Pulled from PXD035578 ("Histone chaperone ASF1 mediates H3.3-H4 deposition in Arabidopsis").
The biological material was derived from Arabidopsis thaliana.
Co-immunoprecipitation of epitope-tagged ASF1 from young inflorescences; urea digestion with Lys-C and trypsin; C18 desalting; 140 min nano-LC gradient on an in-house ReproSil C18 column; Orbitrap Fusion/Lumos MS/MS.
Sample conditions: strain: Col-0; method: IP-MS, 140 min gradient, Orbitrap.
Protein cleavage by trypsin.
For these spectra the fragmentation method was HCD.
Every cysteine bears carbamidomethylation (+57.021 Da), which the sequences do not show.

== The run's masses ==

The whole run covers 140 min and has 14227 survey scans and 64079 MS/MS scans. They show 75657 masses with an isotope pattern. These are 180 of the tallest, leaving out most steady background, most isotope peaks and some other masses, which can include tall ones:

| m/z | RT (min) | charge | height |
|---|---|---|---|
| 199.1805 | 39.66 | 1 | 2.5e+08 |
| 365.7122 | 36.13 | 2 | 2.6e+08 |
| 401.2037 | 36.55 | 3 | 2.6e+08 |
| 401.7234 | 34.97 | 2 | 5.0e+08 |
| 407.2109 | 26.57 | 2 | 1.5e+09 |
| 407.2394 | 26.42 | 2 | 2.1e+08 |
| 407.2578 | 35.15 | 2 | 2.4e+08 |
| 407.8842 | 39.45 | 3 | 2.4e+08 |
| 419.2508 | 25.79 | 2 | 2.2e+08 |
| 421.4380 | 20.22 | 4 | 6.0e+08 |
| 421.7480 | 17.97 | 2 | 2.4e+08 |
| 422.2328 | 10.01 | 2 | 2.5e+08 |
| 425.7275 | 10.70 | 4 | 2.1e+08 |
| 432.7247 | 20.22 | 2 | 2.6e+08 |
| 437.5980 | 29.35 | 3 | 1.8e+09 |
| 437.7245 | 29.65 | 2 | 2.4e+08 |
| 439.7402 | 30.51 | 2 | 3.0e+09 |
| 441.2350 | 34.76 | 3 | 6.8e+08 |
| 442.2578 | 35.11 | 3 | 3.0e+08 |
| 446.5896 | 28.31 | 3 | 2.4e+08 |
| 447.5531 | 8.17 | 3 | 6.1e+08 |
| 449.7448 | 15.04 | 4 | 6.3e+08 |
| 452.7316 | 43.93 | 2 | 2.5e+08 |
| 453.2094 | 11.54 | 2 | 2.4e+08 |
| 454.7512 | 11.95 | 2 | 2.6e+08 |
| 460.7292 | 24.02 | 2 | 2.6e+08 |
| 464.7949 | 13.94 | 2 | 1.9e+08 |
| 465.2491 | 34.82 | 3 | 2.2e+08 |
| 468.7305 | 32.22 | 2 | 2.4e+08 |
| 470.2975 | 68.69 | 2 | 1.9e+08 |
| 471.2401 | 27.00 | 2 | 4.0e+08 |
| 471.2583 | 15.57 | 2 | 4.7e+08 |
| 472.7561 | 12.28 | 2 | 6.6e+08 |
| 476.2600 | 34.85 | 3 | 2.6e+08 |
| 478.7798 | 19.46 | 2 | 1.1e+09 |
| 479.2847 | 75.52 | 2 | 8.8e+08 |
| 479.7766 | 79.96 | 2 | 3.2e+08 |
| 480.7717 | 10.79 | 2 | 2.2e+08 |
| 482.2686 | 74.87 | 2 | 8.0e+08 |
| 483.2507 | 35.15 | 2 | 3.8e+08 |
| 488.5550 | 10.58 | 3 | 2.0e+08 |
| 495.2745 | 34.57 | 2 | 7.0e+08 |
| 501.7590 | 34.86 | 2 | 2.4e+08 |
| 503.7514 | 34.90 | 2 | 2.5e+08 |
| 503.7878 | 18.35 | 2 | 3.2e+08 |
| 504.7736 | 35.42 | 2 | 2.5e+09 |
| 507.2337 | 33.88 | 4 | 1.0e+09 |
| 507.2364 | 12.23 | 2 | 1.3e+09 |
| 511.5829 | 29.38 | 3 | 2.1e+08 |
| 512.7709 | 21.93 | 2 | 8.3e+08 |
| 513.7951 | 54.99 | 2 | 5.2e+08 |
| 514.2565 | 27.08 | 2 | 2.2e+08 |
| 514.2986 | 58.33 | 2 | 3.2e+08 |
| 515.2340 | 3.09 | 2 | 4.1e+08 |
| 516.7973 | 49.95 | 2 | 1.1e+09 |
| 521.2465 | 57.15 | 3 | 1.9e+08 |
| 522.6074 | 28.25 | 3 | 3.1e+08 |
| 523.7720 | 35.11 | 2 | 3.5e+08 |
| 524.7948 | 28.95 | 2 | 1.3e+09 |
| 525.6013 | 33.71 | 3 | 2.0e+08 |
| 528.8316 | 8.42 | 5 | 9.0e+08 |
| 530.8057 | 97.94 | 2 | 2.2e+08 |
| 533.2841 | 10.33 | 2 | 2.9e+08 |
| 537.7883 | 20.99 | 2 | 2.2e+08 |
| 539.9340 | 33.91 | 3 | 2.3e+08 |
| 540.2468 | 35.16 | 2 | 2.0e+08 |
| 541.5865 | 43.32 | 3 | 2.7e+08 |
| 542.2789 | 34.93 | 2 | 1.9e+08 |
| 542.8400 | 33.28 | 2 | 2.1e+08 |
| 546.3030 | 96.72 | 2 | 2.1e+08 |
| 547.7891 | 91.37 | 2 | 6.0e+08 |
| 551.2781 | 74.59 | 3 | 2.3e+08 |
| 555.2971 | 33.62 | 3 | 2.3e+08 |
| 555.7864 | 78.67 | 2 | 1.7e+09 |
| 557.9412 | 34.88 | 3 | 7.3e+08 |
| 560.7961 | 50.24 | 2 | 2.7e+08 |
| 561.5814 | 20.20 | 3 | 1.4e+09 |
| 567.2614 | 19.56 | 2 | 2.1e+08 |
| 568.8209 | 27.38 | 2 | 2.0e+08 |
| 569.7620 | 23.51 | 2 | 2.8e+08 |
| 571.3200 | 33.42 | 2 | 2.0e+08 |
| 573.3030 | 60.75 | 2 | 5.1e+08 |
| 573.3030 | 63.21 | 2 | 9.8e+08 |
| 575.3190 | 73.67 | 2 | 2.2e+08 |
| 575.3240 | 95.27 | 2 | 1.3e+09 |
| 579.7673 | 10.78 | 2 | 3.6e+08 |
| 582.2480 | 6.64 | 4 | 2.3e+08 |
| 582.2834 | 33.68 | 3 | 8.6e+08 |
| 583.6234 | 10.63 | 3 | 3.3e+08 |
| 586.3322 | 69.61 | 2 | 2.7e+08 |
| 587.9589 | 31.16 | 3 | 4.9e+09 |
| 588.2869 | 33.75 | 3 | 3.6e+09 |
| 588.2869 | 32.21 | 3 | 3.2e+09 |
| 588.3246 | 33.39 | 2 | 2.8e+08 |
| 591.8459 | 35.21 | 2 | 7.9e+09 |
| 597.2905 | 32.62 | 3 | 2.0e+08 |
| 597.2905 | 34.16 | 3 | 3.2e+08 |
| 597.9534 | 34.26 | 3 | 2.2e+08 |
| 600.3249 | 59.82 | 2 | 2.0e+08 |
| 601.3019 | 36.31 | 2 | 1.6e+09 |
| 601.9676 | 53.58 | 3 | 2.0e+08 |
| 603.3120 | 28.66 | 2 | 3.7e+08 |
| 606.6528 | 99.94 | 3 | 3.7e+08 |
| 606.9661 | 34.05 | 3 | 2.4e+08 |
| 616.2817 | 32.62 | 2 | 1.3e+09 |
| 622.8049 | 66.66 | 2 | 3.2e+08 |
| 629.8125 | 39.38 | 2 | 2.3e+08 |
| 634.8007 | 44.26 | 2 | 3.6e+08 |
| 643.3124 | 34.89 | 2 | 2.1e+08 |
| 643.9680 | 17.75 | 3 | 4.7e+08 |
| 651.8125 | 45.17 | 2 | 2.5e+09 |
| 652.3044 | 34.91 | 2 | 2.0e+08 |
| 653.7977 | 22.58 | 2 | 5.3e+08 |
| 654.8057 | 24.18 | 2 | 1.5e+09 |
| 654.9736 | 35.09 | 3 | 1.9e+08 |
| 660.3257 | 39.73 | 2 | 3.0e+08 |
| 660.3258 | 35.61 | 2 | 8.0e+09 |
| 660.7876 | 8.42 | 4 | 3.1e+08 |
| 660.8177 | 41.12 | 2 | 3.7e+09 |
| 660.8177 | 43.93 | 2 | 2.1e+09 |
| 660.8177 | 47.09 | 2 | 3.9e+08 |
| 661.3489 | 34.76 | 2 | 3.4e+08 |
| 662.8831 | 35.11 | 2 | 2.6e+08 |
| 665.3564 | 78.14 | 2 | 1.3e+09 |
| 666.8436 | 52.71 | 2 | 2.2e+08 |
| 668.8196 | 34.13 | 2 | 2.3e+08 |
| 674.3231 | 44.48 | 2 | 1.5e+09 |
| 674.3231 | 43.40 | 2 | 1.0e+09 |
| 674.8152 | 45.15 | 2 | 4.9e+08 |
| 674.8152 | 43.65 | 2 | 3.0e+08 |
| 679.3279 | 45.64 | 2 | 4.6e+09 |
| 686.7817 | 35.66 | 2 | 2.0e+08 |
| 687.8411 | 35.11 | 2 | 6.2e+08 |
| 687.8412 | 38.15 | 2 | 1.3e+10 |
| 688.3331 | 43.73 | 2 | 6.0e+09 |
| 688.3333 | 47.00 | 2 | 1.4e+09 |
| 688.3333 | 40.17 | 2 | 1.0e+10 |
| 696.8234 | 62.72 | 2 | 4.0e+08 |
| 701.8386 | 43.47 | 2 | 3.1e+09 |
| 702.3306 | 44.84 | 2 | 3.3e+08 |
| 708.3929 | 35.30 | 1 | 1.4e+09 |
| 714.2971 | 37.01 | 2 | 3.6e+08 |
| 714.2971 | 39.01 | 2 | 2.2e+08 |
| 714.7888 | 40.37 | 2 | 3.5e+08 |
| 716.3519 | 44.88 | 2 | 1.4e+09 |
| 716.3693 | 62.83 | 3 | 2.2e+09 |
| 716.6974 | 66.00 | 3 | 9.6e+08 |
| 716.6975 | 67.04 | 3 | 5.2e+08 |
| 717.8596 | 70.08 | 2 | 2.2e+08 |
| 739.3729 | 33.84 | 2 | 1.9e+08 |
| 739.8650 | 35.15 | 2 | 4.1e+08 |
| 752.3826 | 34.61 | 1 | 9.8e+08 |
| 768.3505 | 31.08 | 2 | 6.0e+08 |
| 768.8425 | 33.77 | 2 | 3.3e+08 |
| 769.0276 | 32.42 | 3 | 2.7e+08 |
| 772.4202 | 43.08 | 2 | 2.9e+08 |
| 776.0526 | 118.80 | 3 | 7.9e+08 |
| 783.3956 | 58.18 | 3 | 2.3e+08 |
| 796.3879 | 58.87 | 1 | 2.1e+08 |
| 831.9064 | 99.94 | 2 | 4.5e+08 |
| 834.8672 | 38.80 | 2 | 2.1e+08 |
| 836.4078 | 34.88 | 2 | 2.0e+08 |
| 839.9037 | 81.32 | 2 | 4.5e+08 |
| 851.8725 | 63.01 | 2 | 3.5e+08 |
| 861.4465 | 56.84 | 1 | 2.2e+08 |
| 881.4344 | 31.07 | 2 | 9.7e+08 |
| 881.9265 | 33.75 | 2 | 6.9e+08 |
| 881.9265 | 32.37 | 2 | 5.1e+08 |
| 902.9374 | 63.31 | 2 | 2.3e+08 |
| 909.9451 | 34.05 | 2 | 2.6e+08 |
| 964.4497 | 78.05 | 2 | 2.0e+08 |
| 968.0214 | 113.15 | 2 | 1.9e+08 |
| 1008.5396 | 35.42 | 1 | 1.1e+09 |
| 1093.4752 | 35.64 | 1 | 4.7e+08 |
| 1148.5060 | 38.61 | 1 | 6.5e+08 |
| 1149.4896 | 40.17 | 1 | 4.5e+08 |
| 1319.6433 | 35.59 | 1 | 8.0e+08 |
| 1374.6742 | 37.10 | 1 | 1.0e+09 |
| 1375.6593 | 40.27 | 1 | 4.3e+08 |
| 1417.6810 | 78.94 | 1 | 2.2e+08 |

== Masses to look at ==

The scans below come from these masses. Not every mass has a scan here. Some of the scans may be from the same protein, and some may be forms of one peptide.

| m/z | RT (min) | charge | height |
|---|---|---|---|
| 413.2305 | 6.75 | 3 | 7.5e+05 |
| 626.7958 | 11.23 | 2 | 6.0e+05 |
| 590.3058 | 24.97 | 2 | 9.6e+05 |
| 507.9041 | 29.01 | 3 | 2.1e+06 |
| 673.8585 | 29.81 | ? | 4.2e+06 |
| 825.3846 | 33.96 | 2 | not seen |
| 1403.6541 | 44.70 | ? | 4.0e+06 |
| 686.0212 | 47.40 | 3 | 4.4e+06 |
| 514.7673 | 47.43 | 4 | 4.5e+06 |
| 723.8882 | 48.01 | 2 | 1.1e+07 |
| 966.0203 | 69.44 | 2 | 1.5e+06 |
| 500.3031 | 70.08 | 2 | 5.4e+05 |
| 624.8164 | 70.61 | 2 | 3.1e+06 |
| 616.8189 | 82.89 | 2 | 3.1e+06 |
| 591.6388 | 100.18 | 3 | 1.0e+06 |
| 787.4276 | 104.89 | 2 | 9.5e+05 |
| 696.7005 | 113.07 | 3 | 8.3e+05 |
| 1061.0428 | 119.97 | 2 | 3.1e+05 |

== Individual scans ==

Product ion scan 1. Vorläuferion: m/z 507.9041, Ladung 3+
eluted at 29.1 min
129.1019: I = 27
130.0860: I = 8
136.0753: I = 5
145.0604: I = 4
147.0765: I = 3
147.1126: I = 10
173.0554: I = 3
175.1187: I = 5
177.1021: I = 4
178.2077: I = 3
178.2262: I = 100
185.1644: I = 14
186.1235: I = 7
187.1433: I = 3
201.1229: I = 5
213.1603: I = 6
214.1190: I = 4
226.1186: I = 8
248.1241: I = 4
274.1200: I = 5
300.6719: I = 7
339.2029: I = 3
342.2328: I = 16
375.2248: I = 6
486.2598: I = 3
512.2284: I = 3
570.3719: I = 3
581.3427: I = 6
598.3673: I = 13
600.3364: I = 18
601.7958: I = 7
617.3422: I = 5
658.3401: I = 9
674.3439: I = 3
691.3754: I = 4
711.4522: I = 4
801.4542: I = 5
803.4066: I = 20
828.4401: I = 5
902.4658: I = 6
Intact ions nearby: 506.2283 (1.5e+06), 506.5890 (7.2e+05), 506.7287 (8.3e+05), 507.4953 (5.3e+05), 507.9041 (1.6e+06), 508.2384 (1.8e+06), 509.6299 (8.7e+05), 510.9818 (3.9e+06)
Putative peptide: DGFSSEAHTEWKK - fairly confident
Fragment assignments: {"y1-H2O": 129.1019, "y1-NH3": 130.0860, "a2": 145.0604, "y1": 147.1126, "b2": 173.0554, "y10 2+": 601.7958, "y5-NH3": 674.3439, "y5": 691.3754, "y6": 828.4401}

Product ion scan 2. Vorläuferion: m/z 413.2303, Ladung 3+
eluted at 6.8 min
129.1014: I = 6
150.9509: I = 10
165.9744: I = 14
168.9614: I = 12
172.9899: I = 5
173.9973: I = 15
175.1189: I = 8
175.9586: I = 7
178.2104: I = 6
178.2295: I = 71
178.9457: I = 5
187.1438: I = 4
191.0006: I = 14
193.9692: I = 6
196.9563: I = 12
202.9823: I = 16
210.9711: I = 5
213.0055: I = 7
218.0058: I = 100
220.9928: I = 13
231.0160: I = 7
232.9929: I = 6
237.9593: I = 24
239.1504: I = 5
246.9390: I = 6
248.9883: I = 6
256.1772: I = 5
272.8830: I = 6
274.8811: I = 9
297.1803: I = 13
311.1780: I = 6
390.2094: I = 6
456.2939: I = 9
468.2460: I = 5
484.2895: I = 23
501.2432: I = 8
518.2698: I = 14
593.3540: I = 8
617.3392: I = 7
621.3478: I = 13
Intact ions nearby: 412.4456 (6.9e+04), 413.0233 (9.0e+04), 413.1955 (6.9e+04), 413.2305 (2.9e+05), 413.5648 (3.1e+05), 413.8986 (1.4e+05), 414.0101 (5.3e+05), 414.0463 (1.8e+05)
Putative peptide: VRVEHVQQSR - confident
Fragment assignments: {"y1": 175.1189, "b2-NH3": 239.1504, "b2": 256.1772, "b5 2+": 311.1780, "y3": 390.2094, "a4": 456.2939, "b4": 484.2895, "y4-NH3": 501.2432, "y4": 518.2698, "a5": 593.3540, "y5": 617.3392, "b5": 621.3478}

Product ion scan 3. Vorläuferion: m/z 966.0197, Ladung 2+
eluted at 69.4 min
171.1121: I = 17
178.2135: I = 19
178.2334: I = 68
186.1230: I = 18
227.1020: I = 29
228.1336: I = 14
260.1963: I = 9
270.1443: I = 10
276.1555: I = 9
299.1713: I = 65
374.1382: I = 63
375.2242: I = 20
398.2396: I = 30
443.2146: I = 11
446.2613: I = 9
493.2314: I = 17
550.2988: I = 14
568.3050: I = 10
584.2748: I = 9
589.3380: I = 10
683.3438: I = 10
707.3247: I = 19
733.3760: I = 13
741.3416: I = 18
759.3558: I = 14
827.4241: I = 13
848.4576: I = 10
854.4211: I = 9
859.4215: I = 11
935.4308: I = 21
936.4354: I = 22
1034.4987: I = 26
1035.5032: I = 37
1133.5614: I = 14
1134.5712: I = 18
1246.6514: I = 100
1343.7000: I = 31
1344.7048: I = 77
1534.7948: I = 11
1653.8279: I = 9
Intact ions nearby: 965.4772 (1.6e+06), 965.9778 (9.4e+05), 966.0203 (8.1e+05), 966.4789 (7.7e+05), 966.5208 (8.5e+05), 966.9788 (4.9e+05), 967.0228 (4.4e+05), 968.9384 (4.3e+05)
Putative peptide: AVQVSTVPTAETSATIEVK - fairly confident
Fragment assignments: {"b2": 171.1121, "int(PTA)": 270.1443, "b3": 299.1713, "y3": 375.2242, "b4": 398.2396, "b6-H2O": 568.3050, "y12": 1246.6514}

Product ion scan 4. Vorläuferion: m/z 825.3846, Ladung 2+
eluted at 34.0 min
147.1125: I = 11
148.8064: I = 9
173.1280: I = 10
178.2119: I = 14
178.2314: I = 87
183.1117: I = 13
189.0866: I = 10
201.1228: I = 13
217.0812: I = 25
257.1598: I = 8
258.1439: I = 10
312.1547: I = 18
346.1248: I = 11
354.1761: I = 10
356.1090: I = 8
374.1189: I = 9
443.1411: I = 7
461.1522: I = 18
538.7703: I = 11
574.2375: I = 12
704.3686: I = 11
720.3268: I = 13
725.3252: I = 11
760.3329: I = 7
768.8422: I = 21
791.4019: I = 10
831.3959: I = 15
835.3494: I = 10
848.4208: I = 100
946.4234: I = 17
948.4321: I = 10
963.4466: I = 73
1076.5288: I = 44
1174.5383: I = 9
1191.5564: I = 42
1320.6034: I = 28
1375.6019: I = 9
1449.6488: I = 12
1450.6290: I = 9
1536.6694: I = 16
Putative peptide: not identified

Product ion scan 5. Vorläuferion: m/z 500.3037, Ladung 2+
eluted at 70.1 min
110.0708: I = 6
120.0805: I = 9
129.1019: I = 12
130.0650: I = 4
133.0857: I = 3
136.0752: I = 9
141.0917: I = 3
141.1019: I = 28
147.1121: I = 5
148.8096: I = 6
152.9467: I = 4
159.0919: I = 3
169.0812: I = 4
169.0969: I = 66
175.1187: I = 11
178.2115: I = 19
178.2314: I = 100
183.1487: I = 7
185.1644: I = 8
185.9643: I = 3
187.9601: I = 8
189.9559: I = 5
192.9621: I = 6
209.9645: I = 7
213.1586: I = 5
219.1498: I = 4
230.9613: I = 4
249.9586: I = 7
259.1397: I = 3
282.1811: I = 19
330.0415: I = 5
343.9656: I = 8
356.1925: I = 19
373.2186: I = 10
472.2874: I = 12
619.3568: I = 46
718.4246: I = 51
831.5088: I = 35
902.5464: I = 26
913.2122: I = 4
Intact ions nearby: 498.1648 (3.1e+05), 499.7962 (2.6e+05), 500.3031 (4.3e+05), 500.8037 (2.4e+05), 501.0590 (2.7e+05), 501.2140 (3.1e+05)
Putative peptide: PAIVFVPTR - confident
Fragment assignments: {"Imm-F": 120.0805, "a2": 141.1019, "b2": 169.0969, "y1": 175.1187, "int(IV-CO)": 185.1644, "int(IV)": 213.1586, "y2-NH3": 259.1397, "b3": 282.1811, "y3-NH3": 356.1925, "y3": 373.2186, "y4": 472.2874, "y5": 619.3568, "y6": 718.4246, "y7": 831.5088, "y8": 902.5464}

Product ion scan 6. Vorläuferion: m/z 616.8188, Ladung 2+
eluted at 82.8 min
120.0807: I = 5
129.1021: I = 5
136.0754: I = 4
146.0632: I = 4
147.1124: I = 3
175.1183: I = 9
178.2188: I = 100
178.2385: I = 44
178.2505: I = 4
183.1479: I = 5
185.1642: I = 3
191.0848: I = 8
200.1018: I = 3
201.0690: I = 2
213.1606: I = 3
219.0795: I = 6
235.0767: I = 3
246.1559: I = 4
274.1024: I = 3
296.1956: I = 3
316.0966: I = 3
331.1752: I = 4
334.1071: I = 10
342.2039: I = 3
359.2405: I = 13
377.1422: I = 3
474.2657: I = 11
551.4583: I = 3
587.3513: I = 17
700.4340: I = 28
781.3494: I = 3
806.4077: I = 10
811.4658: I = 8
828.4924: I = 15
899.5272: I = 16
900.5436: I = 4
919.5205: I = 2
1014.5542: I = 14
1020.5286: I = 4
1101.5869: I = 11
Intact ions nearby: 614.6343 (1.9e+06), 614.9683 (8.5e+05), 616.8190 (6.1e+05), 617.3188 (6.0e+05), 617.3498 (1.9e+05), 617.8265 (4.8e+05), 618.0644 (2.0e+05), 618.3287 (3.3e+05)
Putative peptide: MSDAQLLDIAR - confident
Fragment assignments: {"y1": 175.1183, "a2": 191.0848, "int(AQ)": 200.1018, "b2-H2O": 201.0690, "b2": 219.0795, "y2": 246.1559, "int(SDA)": 274.1024, "b3-H2O": 316.0966, "b3": 334.1071, "y6-NH3 2+": 342.2039, "y3": 359.2405, "y4": 474.2657, "y5": 587.3513, "y6": 700.4340, "y7-NH3": 811.4658, "y7": 828.4924, "y8": 899.5272, "y9": 1014.5542, "y10": 1101.5869}

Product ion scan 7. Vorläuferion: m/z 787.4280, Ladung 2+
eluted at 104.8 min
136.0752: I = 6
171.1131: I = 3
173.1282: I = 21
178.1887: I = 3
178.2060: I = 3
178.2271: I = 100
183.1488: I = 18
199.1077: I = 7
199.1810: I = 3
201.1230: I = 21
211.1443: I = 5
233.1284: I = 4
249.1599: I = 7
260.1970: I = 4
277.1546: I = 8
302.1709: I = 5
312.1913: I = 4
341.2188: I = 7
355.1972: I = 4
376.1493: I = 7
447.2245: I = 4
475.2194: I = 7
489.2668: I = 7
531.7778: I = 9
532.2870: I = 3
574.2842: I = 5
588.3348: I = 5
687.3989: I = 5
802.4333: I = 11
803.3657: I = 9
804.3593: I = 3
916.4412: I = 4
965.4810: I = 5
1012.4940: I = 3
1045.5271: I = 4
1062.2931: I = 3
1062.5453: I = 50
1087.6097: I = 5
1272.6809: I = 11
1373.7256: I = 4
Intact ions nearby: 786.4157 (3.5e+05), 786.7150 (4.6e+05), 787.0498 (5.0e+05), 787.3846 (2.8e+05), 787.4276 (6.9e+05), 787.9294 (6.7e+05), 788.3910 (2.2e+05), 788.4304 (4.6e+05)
Putative peptide: TVTPIPYDVVNDLK - confident
Fragment assignments: {"Imm-Y": 136.0752, "int(TP-CO)": 171.1131, "a2": 173.1282, "int(PI-CO)": 183.1488, "int(TP)": 199.1077, "b2": 201.1230, "int(PI)": 211.1443, "y2": 260.1970, "b3": 302.1709, "int(TPI)": 312.1913, "int(PYD)": 376.1493, "int(PYDV)": 475.2194, "y4": 489.2668, "y9 2+": 531.7778, "int(PYDVV)": 574.2842, "y5": 588.3348, "y6": 687.3989, "y7": 802.4333, "y9-NH3": 1045.5271, "y9": 1062.5453, "y11": 1272.6809, "y12": 1373.7256}

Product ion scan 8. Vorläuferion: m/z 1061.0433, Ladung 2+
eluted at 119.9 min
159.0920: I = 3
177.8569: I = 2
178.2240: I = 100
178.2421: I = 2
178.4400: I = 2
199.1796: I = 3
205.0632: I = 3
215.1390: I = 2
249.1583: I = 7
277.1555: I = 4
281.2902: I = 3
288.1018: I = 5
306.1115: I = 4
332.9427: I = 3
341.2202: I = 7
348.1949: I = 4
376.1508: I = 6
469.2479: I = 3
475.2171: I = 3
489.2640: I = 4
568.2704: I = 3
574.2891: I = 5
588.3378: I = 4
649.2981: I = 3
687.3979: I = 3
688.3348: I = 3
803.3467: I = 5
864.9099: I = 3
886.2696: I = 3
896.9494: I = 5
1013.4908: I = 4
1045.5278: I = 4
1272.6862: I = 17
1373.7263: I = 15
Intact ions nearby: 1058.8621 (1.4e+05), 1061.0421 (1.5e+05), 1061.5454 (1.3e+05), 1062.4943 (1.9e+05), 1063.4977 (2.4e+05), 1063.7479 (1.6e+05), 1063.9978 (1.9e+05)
Compared with scan 7, the neutral mass is about 547.23 Da heavier. Recurring here: that scan's y4, y5, y6, y11 and y12.
Putative peptide: GM[Oxidation]TLETVTPIPYDVVNDLK - fairly confident
Fragment assignments: {"b2": 205.0632, "b3-H2O": 288.1018, "b3": 306.1115, "int(PYD)": 376.1508, "int(PYDV)": 475.2171, "y4": 489.2640, "int(PYDVV)": 574.2891, "y5": 588.3378, "b6": 649.2981, "y6": 687.3979, "y9-NH3": 1045.5278, "y11": 1272.6862, "y12": 1373.7263}

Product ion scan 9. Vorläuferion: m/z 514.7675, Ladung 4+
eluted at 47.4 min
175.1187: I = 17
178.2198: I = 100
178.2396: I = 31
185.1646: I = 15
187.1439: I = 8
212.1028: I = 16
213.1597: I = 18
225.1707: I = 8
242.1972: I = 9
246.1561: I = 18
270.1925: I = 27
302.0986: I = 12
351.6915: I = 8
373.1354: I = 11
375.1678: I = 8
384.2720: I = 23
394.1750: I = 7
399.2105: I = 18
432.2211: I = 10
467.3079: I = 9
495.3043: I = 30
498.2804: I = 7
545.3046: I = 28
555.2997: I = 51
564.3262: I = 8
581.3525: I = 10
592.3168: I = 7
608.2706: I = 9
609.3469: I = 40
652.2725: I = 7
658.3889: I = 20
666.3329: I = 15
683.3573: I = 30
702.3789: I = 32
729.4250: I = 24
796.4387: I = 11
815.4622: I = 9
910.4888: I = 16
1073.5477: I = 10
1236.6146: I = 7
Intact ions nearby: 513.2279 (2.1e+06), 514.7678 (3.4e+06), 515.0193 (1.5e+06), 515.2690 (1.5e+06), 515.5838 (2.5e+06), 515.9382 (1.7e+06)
Putative peptide: RLPQNPNYYNLQGVSHR - confident
Fragment assignments: {"y1": 175.1187, "a2": 242.1972, "b2": 270.1925, "int(PNY)": 375.1678, "y3": 399.2105, "a4": 467.3079, "b4": 495.3043, "y4": 498.2804, "y5": 555.2997, "a5": 581.3525, "b5-NH3": 592.3168, "b5": 609.3469, "int(PNYYN)": 652.2725, "y6-NH3": 666.3329, "y6": 683.3573, "y7": 796.4387, "y8": 910.4888, "y9": 1073.5477, "y10": 1236.6146}
Another precursor seems to contribute: DGEAILADAR (2+), giving y2 246.1561, b3 302.0986, b4 373.1354, y4 432.2211, y5 545.3046, y6 658.3889, y7 729.4250

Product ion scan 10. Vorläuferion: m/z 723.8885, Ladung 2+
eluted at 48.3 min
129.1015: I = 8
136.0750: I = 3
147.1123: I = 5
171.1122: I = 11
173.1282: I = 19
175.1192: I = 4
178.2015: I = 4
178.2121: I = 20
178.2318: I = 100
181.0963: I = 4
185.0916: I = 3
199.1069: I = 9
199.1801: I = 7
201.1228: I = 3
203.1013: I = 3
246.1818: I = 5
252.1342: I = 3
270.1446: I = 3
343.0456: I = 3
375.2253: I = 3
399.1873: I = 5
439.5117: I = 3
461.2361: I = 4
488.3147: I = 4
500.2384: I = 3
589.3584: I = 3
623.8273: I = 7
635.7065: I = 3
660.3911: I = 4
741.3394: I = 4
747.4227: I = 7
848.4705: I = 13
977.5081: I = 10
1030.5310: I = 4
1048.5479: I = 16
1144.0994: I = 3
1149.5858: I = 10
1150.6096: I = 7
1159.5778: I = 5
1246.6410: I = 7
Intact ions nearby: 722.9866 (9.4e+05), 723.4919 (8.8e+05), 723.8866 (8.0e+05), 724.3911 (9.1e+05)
Putative peptide: TVPTAETSATIEVK - confident
Fragment assignments: {"y1-H2O": 129.1015, "y1": 147.1123, "a2": 173.1282, "b2": 201.1228, "y2": 246.1818, "int(PTA-H2O)": 252.1342, "int(PTA)": 270.1446, "y3": 375.2253, "int(PTAE)": 399.1873, "y4": 488.3147, "y5": 589.3584, "y12 2+": 623.8273, "y6": 660.3911, "y7": 747.4227, "y8": 848.4705, "y9": 977.5081, "y10-H2O": 1030.5310, "y10": 1048.5479, "y11": 1149.5858, "y12": 1246.6410}

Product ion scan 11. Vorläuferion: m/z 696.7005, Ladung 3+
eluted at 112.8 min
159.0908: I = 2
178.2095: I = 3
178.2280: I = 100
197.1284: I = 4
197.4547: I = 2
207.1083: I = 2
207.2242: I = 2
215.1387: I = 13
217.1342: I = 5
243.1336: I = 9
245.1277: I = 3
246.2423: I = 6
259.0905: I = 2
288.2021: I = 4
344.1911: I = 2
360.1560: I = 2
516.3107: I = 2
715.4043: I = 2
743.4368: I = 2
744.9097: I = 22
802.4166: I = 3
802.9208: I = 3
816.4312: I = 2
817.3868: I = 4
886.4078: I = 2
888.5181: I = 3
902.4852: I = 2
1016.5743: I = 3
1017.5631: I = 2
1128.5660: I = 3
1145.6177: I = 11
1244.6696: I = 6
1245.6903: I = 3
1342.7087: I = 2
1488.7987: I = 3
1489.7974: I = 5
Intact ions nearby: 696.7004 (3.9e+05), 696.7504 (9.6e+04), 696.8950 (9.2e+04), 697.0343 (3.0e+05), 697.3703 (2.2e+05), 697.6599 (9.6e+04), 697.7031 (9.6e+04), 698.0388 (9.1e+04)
Putative peptide: LEELDPFVEQIREETLK - fairly confident
Fragment assignments: {"a2": 215.1387, "b2": 243.1336, "int(DPF)": 360.1560, "y12 2+": 744.9097, "y13 2+": 802.4166, "y13 2+ isotope": 802.9208, "y7": 888.5181, "y8": 1016.5743, "y9": 1145.6177, "y10": 1244.6696, "y12": 1488.7987, "y12 isotope": 1489.7974}

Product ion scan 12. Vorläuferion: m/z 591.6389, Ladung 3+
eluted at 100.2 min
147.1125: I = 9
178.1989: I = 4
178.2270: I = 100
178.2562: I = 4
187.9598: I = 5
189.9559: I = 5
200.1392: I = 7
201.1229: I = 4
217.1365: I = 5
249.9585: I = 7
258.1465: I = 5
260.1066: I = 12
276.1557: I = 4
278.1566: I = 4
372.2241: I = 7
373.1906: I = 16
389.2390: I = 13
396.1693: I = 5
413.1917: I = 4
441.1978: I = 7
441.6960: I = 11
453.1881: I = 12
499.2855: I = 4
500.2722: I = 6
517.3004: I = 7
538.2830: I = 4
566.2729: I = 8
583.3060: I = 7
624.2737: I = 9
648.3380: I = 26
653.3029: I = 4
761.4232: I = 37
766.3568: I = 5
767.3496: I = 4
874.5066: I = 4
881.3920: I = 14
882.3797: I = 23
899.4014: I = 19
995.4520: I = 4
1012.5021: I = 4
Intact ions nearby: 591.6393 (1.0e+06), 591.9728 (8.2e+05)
Putative peptide: QFHGLSNDILMQLEK - confident
Fragment assignments: {"y1": 147.1125, "int(LS)": 201.1229, "y2-H2O": 258.1465, "int(MQ)": 260.1066, "y2": 276.1557, "int(LMQ)": 373.1906, "y3": 389.2390, "b3-NH3": 396.1693, "b3": 413.1917, "b8-H2O 2+": 441.1978, "b8-NH3 2+": 441.6960, "b4-NH3": 453.1881, "y4-H2O": 499.2855, "y4-NH3": 500.2722, "y4": 517.3004, "b5-NH3": 566.2729, "b5": 583.3060, "y5": 648.3380, "b6-NH3": 653.3029, "y6": 761.4232, "b7-H2O": 766.3568, "b7-NH3": 767.3496, "y7": 874.5066, "b8-H2O": 881.3920, "b8-NH3": 882.3797, "b8": 899.4014, "b9-NH3": 995.4520}

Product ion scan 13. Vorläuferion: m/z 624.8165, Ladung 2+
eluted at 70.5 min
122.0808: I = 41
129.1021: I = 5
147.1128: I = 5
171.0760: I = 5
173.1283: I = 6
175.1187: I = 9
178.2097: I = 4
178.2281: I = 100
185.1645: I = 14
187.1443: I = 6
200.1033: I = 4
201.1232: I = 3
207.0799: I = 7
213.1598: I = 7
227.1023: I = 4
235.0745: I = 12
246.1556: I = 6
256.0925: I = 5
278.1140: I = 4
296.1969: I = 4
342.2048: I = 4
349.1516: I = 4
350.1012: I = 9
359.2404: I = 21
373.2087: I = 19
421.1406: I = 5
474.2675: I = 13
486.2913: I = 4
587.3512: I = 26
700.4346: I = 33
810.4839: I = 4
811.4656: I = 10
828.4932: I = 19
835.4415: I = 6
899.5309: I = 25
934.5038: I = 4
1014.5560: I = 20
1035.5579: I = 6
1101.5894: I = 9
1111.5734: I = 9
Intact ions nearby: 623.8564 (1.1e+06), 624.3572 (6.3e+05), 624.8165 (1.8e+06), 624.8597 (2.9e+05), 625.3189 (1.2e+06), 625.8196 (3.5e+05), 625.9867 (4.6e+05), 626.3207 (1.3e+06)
Compared with scan 6, this peptide measures about 16.00 Da heavier. Shared peaks include that scan's y3, y4, y5, y6, y7, y8, y9 and y10. Shifted by that mass: that scan's b2 to 235.0745, b3 to 350.1012.
Putative peptide: M[Oxidation]SDAQLLDIAR - confident
Fragment assignments: {"b2-CH4SO": 171.0760, "y1": 175.1187, "int(AQ)": 200.1033, "a2": 207.0799, "b2": 235.0745, "y2": 246.1556, "y6-NH3 2+": 342.2048, "b3": 350.1012, "y3": 359.2404, "b4": 421.1406, "y4": 474.2675, "y5": 587.3512, "y6": 700.4346, "y7-H2O": 810.4839, "y7-NH3": 811.4656, "y7": 828.4932, "y8": 899.5309, "y9": 1014.5560, "y10": 1101.5894}

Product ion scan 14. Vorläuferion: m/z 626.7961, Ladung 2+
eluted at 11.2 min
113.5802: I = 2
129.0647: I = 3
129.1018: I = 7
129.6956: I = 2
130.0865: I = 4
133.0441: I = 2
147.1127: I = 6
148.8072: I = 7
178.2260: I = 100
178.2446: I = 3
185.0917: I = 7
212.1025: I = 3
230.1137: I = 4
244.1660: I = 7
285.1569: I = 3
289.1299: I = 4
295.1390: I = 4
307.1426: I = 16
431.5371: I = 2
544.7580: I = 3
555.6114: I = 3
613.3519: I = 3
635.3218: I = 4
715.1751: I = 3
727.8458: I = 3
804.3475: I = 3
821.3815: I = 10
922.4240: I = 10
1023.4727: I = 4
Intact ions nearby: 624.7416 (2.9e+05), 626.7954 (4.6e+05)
Putative peptide: GATTTGEQTVCK - confident
Fragment assignments: {"b2": 129.0647, "y1-H2O": 129.1018, "y1-NH3": 130.0865, "Imm-C(cam)": 133.0441, "y1": 147.1127, "b3-H2O": 212.1025, "b3": 230.1137, "y2-H2O": 289.1299, "y2": 307.1426, "y5": 635.3218, "y7-NH3": 804.3475, "y7": 821.3815, "y8": 922.4240, "y9": 1023.4727}

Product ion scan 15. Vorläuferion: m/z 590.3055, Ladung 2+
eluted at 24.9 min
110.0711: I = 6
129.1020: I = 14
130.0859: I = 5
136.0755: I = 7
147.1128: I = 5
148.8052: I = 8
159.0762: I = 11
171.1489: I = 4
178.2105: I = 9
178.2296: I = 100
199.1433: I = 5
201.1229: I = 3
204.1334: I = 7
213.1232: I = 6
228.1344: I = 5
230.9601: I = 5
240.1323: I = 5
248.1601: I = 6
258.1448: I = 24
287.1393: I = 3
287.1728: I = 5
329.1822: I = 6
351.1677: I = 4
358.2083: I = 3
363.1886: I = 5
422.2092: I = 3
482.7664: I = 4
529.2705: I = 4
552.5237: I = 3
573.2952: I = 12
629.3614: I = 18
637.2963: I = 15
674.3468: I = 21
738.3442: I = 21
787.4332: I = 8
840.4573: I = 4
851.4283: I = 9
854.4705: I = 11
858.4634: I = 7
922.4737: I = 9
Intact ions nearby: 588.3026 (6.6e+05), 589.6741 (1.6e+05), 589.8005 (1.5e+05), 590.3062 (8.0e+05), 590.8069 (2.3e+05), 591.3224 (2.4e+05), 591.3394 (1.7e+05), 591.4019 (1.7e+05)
Putative peptide: TGVALTGSAAM[Oxidation]GK - confident
Fragment assignments: {"y1-H2O": 129.1020, "y1-NH3": 130.0859, "y1": 147.1128, "b2": 159.0762, "y2": 204.1334, "int(GVA)": 228.1344, "b3-H2O": 240.1323, "b3": 258.1448, "y3-CH4SO": 287.1728, "b4": 329.1822, "y3": 351.1677, "y4-CH4SO": 358.2083, "y4": 422.2092, "y7-CH4SO": 573.2952, "y7": 637.2963, "y8-CH4SO": 674.3468, "y8": 738.3442, "y9-CH4SO": 787.4332, "y9": 851.4283, "y10-CH4SO": 858.4634, "y10": 922.4737}

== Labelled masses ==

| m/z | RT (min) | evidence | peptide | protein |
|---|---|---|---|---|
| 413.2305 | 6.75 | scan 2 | VRVEHVQQSR | RPL21A (or a close relative) |
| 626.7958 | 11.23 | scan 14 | GATTTGEQTVCK | ACD22.3 |
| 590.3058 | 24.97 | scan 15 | TGVALTGSAAM[Oxidation]GK | ACD22.3 |
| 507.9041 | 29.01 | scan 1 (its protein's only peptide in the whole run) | DGFSSEAHTEWKK | TAF8 (rests on one peptide) |
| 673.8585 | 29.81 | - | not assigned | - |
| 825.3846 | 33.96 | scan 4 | not assigned | - |
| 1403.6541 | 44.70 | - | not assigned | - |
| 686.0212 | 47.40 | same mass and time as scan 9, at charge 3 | RLPQNPNYYNLQGVSHR | BRR2A |
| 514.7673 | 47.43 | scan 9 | RLPQNPNYYNLQGVSHR | BRR2A |
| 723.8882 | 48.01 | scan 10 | TVPTAETSATIEVK | BLP2 |
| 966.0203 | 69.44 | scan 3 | AVQVSTVPTAETSATIEVK | BLP2 |
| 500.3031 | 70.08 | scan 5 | PAIVFVPTR | BRR2A (or a close relative) |
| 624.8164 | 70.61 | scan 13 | M[Oxidation]SDAQLLDIAR | BRR2A (or a close relative) |
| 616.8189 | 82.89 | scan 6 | MSDAQLLDIAR | BRR2A (or a close relative) |
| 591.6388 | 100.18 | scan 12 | QFHGLSNDILMQLEK | BRR2A |
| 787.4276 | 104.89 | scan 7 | TVTPIPYDVVNDLK | RPL21A (or a close relative) |
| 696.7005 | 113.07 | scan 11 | LEELDPFVEQIREETLK | BRR2A |
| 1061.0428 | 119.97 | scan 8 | GM[Oxidation]TLETVTPIPYDVVNDLK | RPL21A (or a close relative) |

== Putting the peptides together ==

- Scans 2, 7 and 8: 3 peptides of Large ribosomal subunit protein eL21z/eL21y (RPL21A, Q43291). These scans cover residues 91-100 and 143-161 of its 164 residues. Each could also come from a close relative.
- Scans 3 and 10: 2 peptides of Putative acetyl-CoA carboxylase biotin-containing subunit (BLP2, Q8GRT9). These scans cover residues 55-73 of its 263 residues.
- Scans 5, 6, 9, 11, 12 and 13: 5 peptides of DExH-box ATP-dependent RNA helicase DExH12 (BRR2A, Q9SYP1). These scans cover residues 1155-1169, 1584-1592, 1621-1637, 1790-1806 and 2029-2039 of its 2171 residues. 2 of the peptides could also come from a close relative.
- Scans 14 and 15: 2 peptides of Alpha-crystallin domain-containing protein 22.3 (ACD22.3, Q84K79). These scans cover residues 82-94 and 141-152 of its 206 residues.